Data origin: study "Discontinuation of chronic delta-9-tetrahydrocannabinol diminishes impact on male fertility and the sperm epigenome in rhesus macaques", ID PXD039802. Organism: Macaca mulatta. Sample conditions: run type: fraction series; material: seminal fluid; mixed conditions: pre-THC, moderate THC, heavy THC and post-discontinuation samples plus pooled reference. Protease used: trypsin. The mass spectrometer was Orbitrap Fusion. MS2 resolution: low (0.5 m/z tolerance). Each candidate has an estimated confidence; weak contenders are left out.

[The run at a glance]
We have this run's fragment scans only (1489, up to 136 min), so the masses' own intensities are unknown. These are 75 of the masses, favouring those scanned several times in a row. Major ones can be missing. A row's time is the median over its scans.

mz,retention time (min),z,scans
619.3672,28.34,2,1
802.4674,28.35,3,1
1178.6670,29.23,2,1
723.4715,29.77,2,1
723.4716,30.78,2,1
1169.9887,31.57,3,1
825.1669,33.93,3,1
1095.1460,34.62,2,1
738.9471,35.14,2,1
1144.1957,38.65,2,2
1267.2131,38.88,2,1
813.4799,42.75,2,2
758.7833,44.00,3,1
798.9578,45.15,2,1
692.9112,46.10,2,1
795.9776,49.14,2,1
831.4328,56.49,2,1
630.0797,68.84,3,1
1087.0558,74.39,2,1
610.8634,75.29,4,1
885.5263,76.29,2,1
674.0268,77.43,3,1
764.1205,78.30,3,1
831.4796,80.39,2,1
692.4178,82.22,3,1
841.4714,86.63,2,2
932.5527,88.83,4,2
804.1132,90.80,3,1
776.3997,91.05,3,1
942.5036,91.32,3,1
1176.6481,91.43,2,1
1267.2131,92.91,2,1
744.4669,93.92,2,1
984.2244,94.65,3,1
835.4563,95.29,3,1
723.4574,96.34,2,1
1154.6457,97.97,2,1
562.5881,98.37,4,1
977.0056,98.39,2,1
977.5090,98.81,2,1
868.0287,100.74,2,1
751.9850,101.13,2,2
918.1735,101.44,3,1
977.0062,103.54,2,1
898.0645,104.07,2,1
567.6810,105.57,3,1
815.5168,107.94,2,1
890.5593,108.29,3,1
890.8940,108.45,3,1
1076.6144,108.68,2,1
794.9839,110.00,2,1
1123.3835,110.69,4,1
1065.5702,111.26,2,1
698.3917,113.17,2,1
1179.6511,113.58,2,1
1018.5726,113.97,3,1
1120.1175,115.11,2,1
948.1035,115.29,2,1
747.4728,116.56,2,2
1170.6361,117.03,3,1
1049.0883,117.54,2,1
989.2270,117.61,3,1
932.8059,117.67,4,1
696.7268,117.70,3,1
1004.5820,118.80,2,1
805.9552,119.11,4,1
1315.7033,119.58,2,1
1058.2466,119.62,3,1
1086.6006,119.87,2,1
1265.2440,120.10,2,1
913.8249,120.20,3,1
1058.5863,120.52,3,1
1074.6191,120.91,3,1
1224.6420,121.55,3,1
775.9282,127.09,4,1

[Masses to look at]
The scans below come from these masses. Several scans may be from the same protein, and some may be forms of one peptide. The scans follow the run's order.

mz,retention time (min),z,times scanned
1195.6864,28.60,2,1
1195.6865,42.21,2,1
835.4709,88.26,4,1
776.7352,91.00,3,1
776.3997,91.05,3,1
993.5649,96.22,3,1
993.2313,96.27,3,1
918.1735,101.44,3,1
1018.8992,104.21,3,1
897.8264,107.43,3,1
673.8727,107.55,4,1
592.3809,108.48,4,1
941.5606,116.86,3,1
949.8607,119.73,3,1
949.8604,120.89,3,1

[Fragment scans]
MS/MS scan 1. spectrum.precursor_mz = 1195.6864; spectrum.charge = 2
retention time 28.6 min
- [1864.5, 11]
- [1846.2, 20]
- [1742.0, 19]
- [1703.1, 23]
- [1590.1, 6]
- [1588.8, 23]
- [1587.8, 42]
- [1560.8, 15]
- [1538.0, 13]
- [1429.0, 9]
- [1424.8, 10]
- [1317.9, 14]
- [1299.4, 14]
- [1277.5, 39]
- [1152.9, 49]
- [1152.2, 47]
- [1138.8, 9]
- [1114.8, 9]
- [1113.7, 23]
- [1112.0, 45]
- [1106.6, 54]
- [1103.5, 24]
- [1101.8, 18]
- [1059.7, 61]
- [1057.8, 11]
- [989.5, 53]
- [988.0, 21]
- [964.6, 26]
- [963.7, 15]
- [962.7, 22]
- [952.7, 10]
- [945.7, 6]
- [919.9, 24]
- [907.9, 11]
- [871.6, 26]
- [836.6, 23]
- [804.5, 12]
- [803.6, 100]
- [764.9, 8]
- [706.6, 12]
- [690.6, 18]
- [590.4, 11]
Candidates, best first:
1. [TMTpro]-ATLVC[Carbamidomethyl]LISDFYPGVVK[TMTpro] (confidence 0.90)
Protein: Ig-like domain-containing protein (F7GMK4)
Peak annotations: 590.4 b3+, 706.6 y4+, 803.6 y5+, 804.5 y5+ M+1, 945.7 b6-NH3+, 962.7 b6+, 963.7 b6+ M+1, 1057.8 b7-H2O+, 1113.7 y7+, 1114.8 y7+ M+1, 1424.8 b10+, 1429.0 y10+, 1587.8 b11+, 1588.8 b11+ M+1, 1742.0 b13+

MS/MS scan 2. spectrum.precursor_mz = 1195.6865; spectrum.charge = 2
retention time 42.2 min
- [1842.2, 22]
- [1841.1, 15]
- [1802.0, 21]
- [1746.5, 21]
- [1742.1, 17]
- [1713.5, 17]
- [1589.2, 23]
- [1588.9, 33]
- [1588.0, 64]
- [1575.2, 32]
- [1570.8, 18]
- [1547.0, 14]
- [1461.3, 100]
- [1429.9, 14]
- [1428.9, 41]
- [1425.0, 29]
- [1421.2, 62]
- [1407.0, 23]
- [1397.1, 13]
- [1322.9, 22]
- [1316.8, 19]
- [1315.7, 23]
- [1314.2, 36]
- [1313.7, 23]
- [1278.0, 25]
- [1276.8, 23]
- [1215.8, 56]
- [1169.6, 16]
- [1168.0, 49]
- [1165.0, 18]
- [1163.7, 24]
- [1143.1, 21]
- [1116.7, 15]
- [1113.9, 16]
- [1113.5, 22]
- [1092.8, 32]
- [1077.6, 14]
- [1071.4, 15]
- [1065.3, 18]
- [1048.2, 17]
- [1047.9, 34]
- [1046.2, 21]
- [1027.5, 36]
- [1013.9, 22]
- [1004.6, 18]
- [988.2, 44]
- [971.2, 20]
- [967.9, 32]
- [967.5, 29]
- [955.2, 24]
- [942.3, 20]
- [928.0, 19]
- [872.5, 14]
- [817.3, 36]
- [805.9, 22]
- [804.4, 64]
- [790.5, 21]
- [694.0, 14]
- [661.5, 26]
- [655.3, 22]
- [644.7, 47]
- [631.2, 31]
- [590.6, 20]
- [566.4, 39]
Same precursor as scan 1, but 14 min later. Recurring here: that scan's b3+, b10+, b11+, b13+, y7+ and y10+.
Candidates, best first:
1. [TMTpro]-ATLVC[Carbamidomethyl]LISDFYPGVVK[TMTpro] (confidence 0.90)
Protein: Ig-like domain-containing protein (F7GMK4)
Peak annotations: 590.6 b3+, 661.5 a4+, 1047.9 a7+, 1113.9 y7+, 1278.0 b9+, 1315.7 y9+, 1316.8 y9+ M+1, 1407.0 b10-H2O+, 1425.0 b10+, 1428.9 y10+, 1429.9 y10+ M+1, 1588.0 b11+, 1588.9 b11+ M+1, 1742.1 b13+, 1841.1 b14+

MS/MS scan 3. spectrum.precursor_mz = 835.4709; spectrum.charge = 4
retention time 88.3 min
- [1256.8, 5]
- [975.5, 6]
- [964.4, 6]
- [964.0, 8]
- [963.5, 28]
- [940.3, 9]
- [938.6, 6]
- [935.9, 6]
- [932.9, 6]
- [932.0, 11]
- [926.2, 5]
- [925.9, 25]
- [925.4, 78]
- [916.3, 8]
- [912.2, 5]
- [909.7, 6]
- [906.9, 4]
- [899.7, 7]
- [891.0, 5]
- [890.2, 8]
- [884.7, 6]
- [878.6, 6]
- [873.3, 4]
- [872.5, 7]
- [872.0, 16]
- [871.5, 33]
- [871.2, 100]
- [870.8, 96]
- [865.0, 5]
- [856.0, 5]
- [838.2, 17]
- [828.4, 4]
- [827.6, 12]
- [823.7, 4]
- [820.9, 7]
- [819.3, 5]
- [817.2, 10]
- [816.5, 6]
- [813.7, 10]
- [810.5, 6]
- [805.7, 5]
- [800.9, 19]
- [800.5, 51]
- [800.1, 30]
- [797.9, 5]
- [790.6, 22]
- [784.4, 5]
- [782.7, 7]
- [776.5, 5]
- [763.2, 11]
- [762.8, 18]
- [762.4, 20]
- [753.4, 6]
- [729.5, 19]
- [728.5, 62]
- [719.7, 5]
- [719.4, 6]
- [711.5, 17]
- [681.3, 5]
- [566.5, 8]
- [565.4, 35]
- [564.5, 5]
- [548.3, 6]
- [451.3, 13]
Candidates, best first: unknown

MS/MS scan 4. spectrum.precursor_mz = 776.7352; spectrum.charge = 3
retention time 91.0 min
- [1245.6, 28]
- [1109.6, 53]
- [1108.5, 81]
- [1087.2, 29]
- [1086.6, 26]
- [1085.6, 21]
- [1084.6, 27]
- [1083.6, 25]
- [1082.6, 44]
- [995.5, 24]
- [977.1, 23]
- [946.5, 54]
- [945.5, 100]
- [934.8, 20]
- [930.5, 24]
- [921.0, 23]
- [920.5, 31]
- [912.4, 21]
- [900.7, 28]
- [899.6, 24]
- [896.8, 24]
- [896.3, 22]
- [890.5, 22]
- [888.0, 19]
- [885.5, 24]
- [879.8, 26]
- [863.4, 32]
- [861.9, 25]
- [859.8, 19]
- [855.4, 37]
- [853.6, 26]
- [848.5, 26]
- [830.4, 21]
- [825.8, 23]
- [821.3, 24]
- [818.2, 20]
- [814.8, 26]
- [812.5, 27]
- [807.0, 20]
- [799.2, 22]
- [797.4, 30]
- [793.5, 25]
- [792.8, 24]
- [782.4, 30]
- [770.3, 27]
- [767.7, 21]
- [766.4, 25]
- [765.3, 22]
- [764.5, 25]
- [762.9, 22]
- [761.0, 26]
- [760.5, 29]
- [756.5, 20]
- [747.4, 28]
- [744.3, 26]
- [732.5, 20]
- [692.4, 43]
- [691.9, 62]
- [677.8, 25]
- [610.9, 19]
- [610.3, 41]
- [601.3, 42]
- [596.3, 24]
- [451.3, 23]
Candidates, best first:
1. [TMTpro]-AVGSGATFSHYYYMILSR selected as M+1 (confidence 0.99)
Protein: Putative: complement C4-A isoform 1 (C4A, H9FF97)
Peak annotations: 610.3 b10++, 691.9 b11++, 747.4 b6+, 764.5 y6-H2O+ or b12-H2O++, 782.4 y6+, 848.5 b7+, 855.4 y14++ or b13++, 920.5 b14++, 945.5 y7+, 946.5 y7+ M+1, 995.5 b8+, 1082.6 b9+, 1083.6 b9+ M+1, 1108.5 y8+, 1109.6 y8+ M+1, 1245.6 y9+

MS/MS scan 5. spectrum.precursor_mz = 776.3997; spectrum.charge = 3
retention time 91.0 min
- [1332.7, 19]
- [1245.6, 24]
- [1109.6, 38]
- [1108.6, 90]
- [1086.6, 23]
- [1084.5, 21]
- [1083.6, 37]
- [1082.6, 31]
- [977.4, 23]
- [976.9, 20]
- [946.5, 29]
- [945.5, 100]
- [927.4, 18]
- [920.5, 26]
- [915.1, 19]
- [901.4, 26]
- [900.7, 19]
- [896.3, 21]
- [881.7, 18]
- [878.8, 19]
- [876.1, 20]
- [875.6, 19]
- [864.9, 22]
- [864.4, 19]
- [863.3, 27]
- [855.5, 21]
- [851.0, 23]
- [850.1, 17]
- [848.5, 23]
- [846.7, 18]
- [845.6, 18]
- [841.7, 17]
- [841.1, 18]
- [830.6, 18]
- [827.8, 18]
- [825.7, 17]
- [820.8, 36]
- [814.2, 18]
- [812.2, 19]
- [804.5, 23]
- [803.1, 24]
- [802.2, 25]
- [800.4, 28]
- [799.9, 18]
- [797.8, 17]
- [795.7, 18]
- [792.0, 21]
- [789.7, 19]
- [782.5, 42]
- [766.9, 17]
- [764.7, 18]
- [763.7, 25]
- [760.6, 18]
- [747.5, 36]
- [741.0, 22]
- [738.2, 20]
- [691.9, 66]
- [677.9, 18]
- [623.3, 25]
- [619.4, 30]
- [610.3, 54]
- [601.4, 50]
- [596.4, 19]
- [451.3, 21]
Candidates, best first:
1. [TMTpro]-AVGSGATFSHYYYMILSR (confidence 0.99)
Protein: Putative: complement C4-A isoform 1 (C4A, H9FF97)
Peak annotations: 610.3 b10++, 619.4 y5+ or b4+, 623.3 y9++, 691.9 b11++, 747.5 b6+, 782.5 y6+, 848.5 b7+, 920.5 b14++, 945.5 y7+, 946.5 y7+ M+1, 976.9 b15++ or y17++, 1082.6 b9+, 1108.6 y8+, 1109.6 y8+ M+1, 1245.6 y9+, 1332.7 y10+

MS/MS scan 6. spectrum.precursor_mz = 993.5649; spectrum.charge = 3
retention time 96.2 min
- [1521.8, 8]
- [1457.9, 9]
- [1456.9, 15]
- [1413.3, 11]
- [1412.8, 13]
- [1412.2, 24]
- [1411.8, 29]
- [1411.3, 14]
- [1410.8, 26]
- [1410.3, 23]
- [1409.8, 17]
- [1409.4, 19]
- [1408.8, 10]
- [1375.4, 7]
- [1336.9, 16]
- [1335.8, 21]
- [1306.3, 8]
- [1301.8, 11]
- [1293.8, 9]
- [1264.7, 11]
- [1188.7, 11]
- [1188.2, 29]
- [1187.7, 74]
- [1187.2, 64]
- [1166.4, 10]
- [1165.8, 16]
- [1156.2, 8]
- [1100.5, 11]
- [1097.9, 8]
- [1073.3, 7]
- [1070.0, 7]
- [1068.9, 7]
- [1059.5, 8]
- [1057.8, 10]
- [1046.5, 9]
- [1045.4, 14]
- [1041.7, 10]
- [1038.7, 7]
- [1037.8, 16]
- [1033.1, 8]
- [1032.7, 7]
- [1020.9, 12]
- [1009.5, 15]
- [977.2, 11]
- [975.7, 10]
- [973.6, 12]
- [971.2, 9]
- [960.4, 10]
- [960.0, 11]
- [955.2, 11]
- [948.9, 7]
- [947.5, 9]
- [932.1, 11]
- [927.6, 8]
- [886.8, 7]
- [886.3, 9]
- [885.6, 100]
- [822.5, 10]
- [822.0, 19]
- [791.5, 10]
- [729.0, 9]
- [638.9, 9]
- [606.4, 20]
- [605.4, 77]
Candidates, best first:
1. [TMTpro]-ASQSISSWLAWYQQK[TMTpro]PGK[TMTpro] selected as M+1 (confidence 0.99)
Protein: IGKV1-22*01 (IGKV1-22, A0AA48SK21)
Peak annotations: 605.4 y3+, 606.4 y3+ M+1, 729.0 y7++, 791.5 b5+, 822.0 y8++, 947.5 b7-H2O+, 971.2 b14++, 1037.8 y4+, 1038.7 y4+ M+1, 1041.7 y12-H2O++, 1165.8 y5+, 1187.2 b15++, 1264.7 b9+ or b17++, 1293.8 y6+, 1301.8 y17++, 1335.8 b10+, 1336.9 b10+ M+1, 1456.9 y7+, 1457.9 y7+ M+1, 1521.8 b11+

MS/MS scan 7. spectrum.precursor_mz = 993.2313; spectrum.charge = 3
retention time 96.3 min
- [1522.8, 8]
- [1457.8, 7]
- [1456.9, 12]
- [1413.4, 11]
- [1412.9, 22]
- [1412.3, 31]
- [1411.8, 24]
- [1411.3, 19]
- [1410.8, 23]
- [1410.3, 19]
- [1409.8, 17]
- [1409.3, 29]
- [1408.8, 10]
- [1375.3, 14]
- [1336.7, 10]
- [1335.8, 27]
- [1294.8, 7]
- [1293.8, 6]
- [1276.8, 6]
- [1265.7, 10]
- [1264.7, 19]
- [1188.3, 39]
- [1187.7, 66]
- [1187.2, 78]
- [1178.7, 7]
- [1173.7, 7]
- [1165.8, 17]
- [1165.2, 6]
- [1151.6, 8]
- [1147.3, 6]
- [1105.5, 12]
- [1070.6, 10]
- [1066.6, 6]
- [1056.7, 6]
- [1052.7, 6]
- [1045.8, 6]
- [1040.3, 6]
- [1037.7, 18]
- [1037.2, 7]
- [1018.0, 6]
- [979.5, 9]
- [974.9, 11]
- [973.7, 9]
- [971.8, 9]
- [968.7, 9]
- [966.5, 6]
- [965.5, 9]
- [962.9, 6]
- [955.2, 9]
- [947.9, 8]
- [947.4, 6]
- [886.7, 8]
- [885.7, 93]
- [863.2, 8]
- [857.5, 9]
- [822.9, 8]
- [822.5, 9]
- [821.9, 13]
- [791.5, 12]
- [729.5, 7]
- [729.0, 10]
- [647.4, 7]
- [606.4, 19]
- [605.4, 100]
Candidates, best first:
1. [TMTpro]-ASQSISSWLAWYQQK[TMTpro]PGK[TMTpro] (confidence 0.99)
Protein: IGKV1-22*01 (IGKV1-22, A0AA48SK21)
Peak annotations: 605.4 y3+, 606.4 y3+ M+1, 647.4 y6++, 729.0 y7++, 791.5 b5+, 857.5 y9++, 965.5 b7+, 966.5 b7+ M+1, 1037.7 y4+, 1151.6 b8+, 1165.8 y5+, 1187.2 b15++, 1264.7 b9+, 1265.7 b9+ M+1, 1276.8 y6-NH3+, 1293.8 y6+, 1335.8 b10+, 1336.7 b10+ M+1, 1456.9 y7+, 1457.8 y7+ M+1

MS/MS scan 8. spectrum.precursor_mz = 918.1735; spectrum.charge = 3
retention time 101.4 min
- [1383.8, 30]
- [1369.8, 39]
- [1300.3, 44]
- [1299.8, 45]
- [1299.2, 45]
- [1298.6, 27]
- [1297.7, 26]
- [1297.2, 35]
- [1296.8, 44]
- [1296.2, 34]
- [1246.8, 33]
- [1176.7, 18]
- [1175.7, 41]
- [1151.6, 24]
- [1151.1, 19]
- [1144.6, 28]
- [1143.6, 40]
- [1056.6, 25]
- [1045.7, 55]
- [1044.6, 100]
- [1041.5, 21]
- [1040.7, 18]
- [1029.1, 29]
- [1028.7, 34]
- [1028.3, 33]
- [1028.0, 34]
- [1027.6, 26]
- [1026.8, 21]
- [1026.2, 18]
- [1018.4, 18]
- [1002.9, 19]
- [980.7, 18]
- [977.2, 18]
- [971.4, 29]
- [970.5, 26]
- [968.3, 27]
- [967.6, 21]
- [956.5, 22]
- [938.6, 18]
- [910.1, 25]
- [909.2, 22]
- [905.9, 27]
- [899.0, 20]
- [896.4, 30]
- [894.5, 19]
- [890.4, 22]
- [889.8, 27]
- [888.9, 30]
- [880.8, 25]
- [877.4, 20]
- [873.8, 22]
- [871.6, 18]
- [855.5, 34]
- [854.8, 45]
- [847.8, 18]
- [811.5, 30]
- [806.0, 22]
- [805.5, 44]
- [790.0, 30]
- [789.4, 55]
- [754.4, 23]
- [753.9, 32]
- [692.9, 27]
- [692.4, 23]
Candidates, best first:
1. [TMTpro]-FFVLC[Carbamidomethyl]GDLIHAMPGK[TMTpro]PWR (confidence 0.99)
Protein: Serine/threonine-protein phosphatase CPPED1 (CPPED1, H9FWQ7)
Peak annotations: 692.4 y9++, 753.9 b10++, 789.4 b11++, 805.5 y11++, 811.5 b4+, 854.8 b12++, 1027.6 y6-NH3+, 1028.0 y15++, 1044.6 y6+, 1045.7 y6+ M+1, 1143.6 b7+, 1144.6 b7+ M+1, 1151.1 y17++, 1175.7 y7+, 1176.7 y7+ M+1, 1246.8 y8+, 1369.8 b9+, 1383.8 y9+

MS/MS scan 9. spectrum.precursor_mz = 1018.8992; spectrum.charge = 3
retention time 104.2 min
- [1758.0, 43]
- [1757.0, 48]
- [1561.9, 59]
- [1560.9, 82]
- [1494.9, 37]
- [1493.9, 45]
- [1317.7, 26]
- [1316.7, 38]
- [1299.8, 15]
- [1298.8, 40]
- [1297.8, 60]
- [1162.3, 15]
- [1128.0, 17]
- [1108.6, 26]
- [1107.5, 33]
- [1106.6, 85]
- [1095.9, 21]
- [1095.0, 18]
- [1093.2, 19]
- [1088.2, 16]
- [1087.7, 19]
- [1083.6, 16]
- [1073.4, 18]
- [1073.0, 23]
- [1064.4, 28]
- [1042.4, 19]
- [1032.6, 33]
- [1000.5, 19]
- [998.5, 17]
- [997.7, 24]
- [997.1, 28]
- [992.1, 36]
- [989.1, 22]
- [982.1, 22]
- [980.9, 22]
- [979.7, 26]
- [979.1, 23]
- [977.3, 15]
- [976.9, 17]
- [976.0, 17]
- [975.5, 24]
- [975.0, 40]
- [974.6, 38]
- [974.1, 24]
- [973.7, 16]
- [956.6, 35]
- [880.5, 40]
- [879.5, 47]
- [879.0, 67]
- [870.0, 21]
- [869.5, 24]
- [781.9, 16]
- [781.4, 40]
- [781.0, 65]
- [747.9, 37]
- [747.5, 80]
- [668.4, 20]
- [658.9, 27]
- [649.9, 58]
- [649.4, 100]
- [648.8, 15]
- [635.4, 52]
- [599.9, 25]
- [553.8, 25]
Candidates, best first: unknown

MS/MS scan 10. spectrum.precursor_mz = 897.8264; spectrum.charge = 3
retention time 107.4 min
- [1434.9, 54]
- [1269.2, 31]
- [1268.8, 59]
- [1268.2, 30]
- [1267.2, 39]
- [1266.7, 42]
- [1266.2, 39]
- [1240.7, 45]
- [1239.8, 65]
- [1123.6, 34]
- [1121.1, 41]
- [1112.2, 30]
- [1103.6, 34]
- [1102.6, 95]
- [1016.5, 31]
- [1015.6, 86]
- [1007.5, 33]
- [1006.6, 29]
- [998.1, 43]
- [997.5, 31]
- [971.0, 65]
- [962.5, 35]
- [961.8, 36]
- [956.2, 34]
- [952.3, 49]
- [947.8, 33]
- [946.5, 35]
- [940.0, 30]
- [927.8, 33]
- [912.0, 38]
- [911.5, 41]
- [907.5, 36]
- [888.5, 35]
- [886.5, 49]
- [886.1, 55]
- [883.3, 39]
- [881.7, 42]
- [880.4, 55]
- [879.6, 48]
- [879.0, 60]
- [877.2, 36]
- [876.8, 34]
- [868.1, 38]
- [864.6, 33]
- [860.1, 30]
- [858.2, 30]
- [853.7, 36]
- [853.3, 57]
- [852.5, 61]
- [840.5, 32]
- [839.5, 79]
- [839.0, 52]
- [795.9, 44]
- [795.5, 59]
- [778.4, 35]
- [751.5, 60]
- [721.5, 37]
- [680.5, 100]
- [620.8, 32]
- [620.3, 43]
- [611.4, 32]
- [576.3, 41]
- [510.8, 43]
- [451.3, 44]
Candidates, best first:
1. [TMTpro]-FGIVEGLMTTVHSYTATQK[TMTpro] (confidence 0.99)
Protein: Glyceraldehyde-3-phosphate dehydrogenase (GAPDHS, F6Q1J4)
Peak annotations: 451.3 y1+, 680.5 y3+, 721.5 b4+, 751.5 y4+, 795.5 b12++, 839.0 b13++, 852.5 y5+, 907.5 b6+, 971.0 b15++, 1006.6 b16++, 1015.6 y6+, 1016.5 y6+ M+1, 1102.6 y7+, 1103.6 y7+ M+1, 1121.1 b18++ or y18++, 1239.8 y8+, 1240.7 y8+ M+1

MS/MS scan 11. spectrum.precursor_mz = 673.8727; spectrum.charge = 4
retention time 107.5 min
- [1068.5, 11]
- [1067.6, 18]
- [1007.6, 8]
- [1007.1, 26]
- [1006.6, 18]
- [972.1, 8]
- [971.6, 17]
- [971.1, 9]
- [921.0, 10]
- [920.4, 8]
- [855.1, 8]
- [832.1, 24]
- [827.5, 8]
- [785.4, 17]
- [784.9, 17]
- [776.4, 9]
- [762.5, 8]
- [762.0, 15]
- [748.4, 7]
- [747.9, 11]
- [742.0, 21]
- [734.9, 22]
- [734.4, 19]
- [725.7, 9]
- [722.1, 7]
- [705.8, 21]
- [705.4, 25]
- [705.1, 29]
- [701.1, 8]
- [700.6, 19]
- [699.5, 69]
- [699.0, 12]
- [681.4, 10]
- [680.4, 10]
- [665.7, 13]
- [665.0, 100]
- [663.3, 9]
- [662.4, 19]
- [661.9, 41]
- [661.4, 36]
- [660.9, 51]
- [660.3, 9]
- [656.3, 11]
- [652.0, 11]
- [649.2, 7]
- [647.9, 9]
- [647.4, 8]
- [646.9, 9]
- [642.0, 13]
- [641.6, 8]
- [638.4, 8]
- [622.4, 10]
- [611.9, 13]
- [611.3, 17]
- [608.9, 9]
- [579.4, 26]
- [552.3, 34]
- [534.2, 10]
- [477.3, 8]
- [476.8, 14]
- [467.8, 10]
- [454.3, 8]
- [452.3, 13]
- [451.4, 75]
Candidates, best first:
1. [TMTpro]-FGIVEGLMTTVHSYTATQK[TMTpro] selected as M+1 (confidence 0.60)
Protein: Glyceraldehyde-3-phosphate dehydrogenase (GAPDHS, F6Q1J4), if the peptide is right
Peak annotations: 451.4 y1+, 454.3 b6++, 579.4 y2+, 622.4 b3+, 680.4 y3+, 827.5 y12-H2O++, 971.1 b15++, 1006.6 b16++

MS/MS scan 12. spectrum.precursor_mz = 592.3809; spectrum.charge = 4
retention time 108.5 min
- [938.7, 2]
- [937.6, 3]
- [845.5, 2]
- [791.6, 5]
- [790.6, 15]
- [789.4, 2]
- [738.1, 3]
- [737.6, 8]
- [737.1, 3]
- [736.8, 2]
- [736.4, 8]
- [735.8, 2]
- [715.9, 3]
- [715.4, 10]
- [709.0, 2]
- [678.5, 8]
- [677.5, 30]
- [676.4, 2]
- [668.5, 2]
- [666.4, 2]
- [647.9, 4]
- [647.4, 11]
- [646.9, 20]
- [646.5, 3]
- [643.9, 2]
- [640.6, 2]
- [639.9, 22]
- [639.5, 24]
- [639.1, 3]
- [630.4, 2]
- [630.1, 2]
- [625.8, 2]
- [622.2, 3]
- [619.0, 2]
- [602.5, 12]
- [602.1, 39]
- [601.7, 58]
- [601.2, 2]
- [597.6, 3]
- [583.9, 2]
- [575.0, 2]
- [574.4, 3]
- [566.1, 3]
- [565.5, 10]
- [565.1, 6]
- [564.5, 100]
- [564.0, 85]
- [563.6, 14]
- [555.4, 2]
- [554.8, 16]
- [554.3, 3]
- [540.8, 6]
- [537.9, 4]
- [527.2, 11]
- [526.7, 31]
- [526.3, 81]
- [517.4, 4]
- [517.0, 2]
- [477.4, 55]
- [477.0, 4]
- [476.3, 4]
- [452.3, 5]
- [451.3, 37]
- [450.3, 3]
Candidates, best first:
1. [TMTpro]-K[TMTpro]VDELVHFLLLK[TMTpro] (confidence 0.99)
Protein: MAGE family member A4 (MAGEA4, F7GK92)
Peak annotations: 451.3 y1+, 452.3 y1+ M+1, 476.3 b3++, 477.4 b7+++, 526.3 b8+++, 537.9 y6++, 564.0 b9+++, 564.5 y2+, 601.7 b10+++, 639.5 b11+++, 646.9 b6++, 677.5 y3+, 678.5 y3+ M+1, 715.4 b7++, 737.6 b1+, 790.6 y4+, 791.6 y4+ M+1, 937.6 y5+, 938.7 y5+ M+1

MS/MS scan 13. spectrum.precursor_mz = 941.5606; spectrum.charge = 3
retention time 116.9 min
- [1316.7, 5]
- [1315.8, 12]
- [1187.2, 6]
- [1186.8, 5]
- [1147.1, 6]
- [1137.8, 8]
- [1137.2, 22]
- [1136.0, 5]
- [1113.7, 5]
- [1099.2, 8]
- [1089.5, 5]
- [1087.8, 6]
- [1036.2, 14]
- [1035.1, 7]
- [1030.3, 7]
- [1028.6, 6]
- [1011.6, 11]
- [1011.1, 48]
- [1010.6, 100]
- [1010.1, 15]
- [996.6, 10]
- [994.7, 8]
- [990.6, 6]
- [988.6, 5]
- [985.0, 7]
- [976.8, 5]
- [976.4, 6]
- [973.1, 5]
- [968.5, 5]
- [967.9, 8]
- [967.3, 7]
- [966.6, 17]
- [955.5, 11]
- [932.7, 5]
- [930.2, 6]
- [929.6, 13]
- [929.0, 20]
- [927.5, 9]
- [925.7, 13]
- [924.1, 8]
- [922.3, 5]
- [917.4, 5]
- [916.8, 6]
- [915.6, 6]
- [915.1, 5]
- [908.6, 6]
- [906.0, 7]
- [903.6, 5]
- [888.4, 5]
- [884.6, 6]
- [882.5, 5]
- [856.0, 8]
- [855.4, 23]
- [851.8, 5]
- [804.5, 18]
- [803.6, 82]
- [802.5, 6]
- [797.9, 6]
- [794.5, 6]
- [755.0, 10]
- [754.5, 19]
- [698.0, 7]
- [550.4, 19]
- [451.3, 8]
Candidates, best first:
1. [TMTpro]-K[TMTpro]ATLVC[Carbamidomethyl]LISDFYPGVVK[TMTpro] (confidence 0.99)
Protein: Ig-like domain-containing protein (F7GMK4)
Peak annotations: 451.3 y1+, 550.4 y2+, 698.0 b7++, 754.5 b8++, 803.6 y5+, 804.5 y5+ M+1, 855.4 b10++, 929.0 b11++, 966.6 y6+, 994.7 a4+, 1010.6 b12++, 1087.8 b14++, 1113.7 y7+, 1137.2 b15++, 1186.8 b16++, 1315.8 y9+, 1316.7 y9+ M+1

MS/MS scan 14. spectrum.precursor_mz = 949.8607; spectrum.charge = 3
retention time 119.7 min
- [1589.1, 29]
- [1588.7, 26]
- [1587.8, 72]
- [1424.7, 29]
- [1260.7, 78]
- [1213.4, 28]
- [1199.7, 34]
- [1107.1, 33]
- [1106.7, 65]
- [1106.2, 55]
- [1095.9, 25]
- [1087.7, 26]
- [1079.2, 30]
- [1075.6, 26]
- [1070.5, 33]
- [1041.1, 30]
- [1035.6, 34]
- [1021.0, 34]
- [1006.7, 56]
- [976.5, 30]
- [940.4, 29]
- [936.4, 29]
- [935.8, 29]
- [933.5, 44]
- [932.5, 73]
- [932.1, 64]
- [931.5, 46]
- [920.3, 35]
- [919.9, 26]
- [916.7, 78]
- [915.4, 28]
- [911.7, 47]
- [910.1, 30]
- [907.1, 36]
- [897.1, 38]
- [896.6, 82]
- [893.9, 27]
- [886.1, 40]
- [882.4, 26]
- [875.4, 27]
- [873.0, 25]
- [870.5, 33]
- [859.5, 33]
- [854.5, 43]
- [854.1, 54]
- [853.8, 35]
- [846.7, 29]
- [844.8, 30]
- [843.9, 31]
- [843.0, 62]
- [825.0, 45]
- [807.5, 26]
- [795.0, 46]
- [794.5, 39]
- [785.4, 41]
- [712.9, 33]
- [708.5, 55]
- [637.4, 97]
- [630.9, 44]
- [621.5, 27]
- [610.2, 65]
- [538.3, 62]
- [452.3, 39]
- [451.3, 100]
Candidates, best first:
1. [TMTpro]-ATLVC[Carbamidomethyl]LISDFYPGAVEVAWK[TMTpro] (confidence 0.99)
Protein: Ig-like domain-containing protein (F7GMK4)
Peak annotations: 451.3 y1+, 452.3 y1+ M+1, 637.4 y2+, 708.5 y3+, 712.9 b10++ or y10++, 794.5 b11++, 807.5 y4+, 843.0 b12++, 907.1 b14++, 936.4 y5+, 1021.0 b16++, 1035.6 y6+, 1070.5 b17++, 1075.6 b7+, 1106.2 b18++, 1106.7 y7+, 1260.7 y9+, 1424.7 b10+, 1587.8 b11+, 1588.7 b11+ M+1

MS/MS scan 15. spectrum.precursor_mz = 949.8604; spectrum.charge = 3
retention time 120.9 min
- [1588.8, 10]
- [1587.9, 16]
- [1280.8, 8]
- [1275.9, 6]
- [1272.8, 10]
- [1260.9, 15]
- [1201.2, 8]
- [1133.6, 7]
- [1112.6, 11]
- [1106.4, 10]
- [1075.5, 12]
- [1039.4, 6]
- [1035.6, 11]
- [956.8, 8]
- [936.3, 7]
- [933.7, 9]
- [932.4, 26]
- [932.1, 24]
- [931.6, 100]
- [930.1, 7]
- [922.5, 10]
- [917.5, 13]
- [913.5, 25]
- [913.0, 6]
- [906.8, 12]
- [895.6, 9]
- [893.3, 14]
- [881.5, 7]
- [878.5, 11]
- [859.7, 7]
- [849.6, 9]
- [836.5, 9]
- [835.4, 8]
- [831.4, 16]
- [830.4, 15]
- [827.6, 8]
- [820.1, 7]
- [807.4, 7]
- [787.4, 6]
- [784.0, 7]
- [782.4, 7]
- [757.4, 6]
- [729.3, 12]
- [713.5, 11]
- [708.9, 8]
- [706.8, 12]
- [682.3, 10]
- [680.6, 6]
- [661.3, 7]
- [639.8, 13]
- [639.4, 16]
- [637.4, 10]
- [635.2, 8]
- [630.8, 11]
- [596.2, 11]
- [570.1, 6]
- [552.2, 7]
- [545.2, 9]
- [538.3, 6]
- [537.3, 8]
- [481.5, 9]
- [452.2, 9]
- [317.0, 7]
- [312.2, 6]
The same precursor as scan 14. Shared peaks include that scan's b7+, b11+, b14++, b18++, y2+, y4+, y6+ and y9+.
Candidates, best first:
1. [TMTpro]-ATLVC[Carbamidomethyl]LISDFYPGAVEVAWK[TMTpro] (confidence 0.90)
Protein: Ig-like domain-containing protein (F7GMK4)
Peak annotations: 630.8 y9++, 637.4 y2+, 639.4 b9++, 807.4 y4+, 831.4 b5-H2O+, 849.6 b5+, 906.8 b14++, 956.8 b15++, 1035.6 y6+, 1075.5 b7+, 1106.4 b18++, 1260.9 y9+, 1587.9 b11+, 1588.8 b11+ M+1

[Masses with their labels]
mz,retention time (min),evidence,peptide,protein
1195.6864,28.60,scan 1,[TMTpro]-ATLVC[Carbamidomethyl]LISDFYPGVVK[TMTpro],Ig-like domain-containing protein (F7GMK4)
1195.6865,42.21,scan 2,[TMTpro]-ATLVC[Carbamidomethyl]LISDFYPGVVK[TMTpro],Ig-like domain-containing protein (F7GMK4)
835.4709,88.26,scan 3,no label,-
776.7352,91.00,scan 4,[TMTpro]-AVGSGATFSHYYYMILSR selected as M+1,C4A
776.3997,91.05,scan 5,[TMTpro]-AVGSGATFSHYYYMILSR,C4A
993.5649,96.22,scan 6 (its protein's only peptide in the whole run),[TMTpro]-ASQSISSWLAWYQQK[TMTpro]PGK[TMTpro] selected as M+1,IGKV1-22 (rests on one peptide)
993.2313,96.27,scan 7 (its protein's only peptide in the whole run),[TMTpro]-ASQSISSWLAWYQQK[TMTpro]PGK[TMTpro],IGKV1-22 (rests on one peptide)
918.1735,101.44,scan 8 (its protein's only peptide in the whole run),[TMTpro]-FFVLC[Carbamidomethyl]GDLIHAMPGK[TMTpro]PWR,CPPED1 (rests on one peptide)
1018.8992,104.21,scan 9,no label,-
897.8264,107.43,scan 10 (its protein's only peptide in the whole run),[TMTpro]-FGIVEGLMTTVHSYTATQK[TMTpro],GAPDHS (rests on one peptide)
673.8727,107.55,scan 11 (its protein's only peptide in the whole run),[TMTpro]-FGIVEGLMTTVHSYTATQK[TMTpro] selected as M+1 (uncertain),"GAPDHS, if the peptide is right (rests on one peptide)"
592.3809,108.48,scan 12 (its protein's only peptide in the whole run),[TMTpro]-K[TMTpro]VDELVHFLLLK[TMTpro],MAGEA4 (rests on one peptide)
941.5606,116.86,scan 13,[TMTpro]-K[TMTpro]ATLVC[Carbamidomethyl]LISDFYPGVVK[TMTpro],Ig-like domain-containing protein (F7GMK4)
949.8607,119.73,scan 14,[TMTpro]-ATLVC[Carbamidomethyl]LISDFYPGAVEVAWK[TMTpro],Ig-like domain-containing protein (F7GMK4)
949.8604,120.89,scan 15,[TMTpro]-ATLVC[Carbamidomethyl]LISDFYPGAVEVAWK[TMTpro],Ig-like domain-containing protein (F7GMK4)

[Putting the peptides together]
- Scans 1, 2, 13, 14 and 15: 3 peptides of Ig-like domain-containing protein (F7GMK4). These scans cover residues 161-177 and 266-285 of its 348 residues.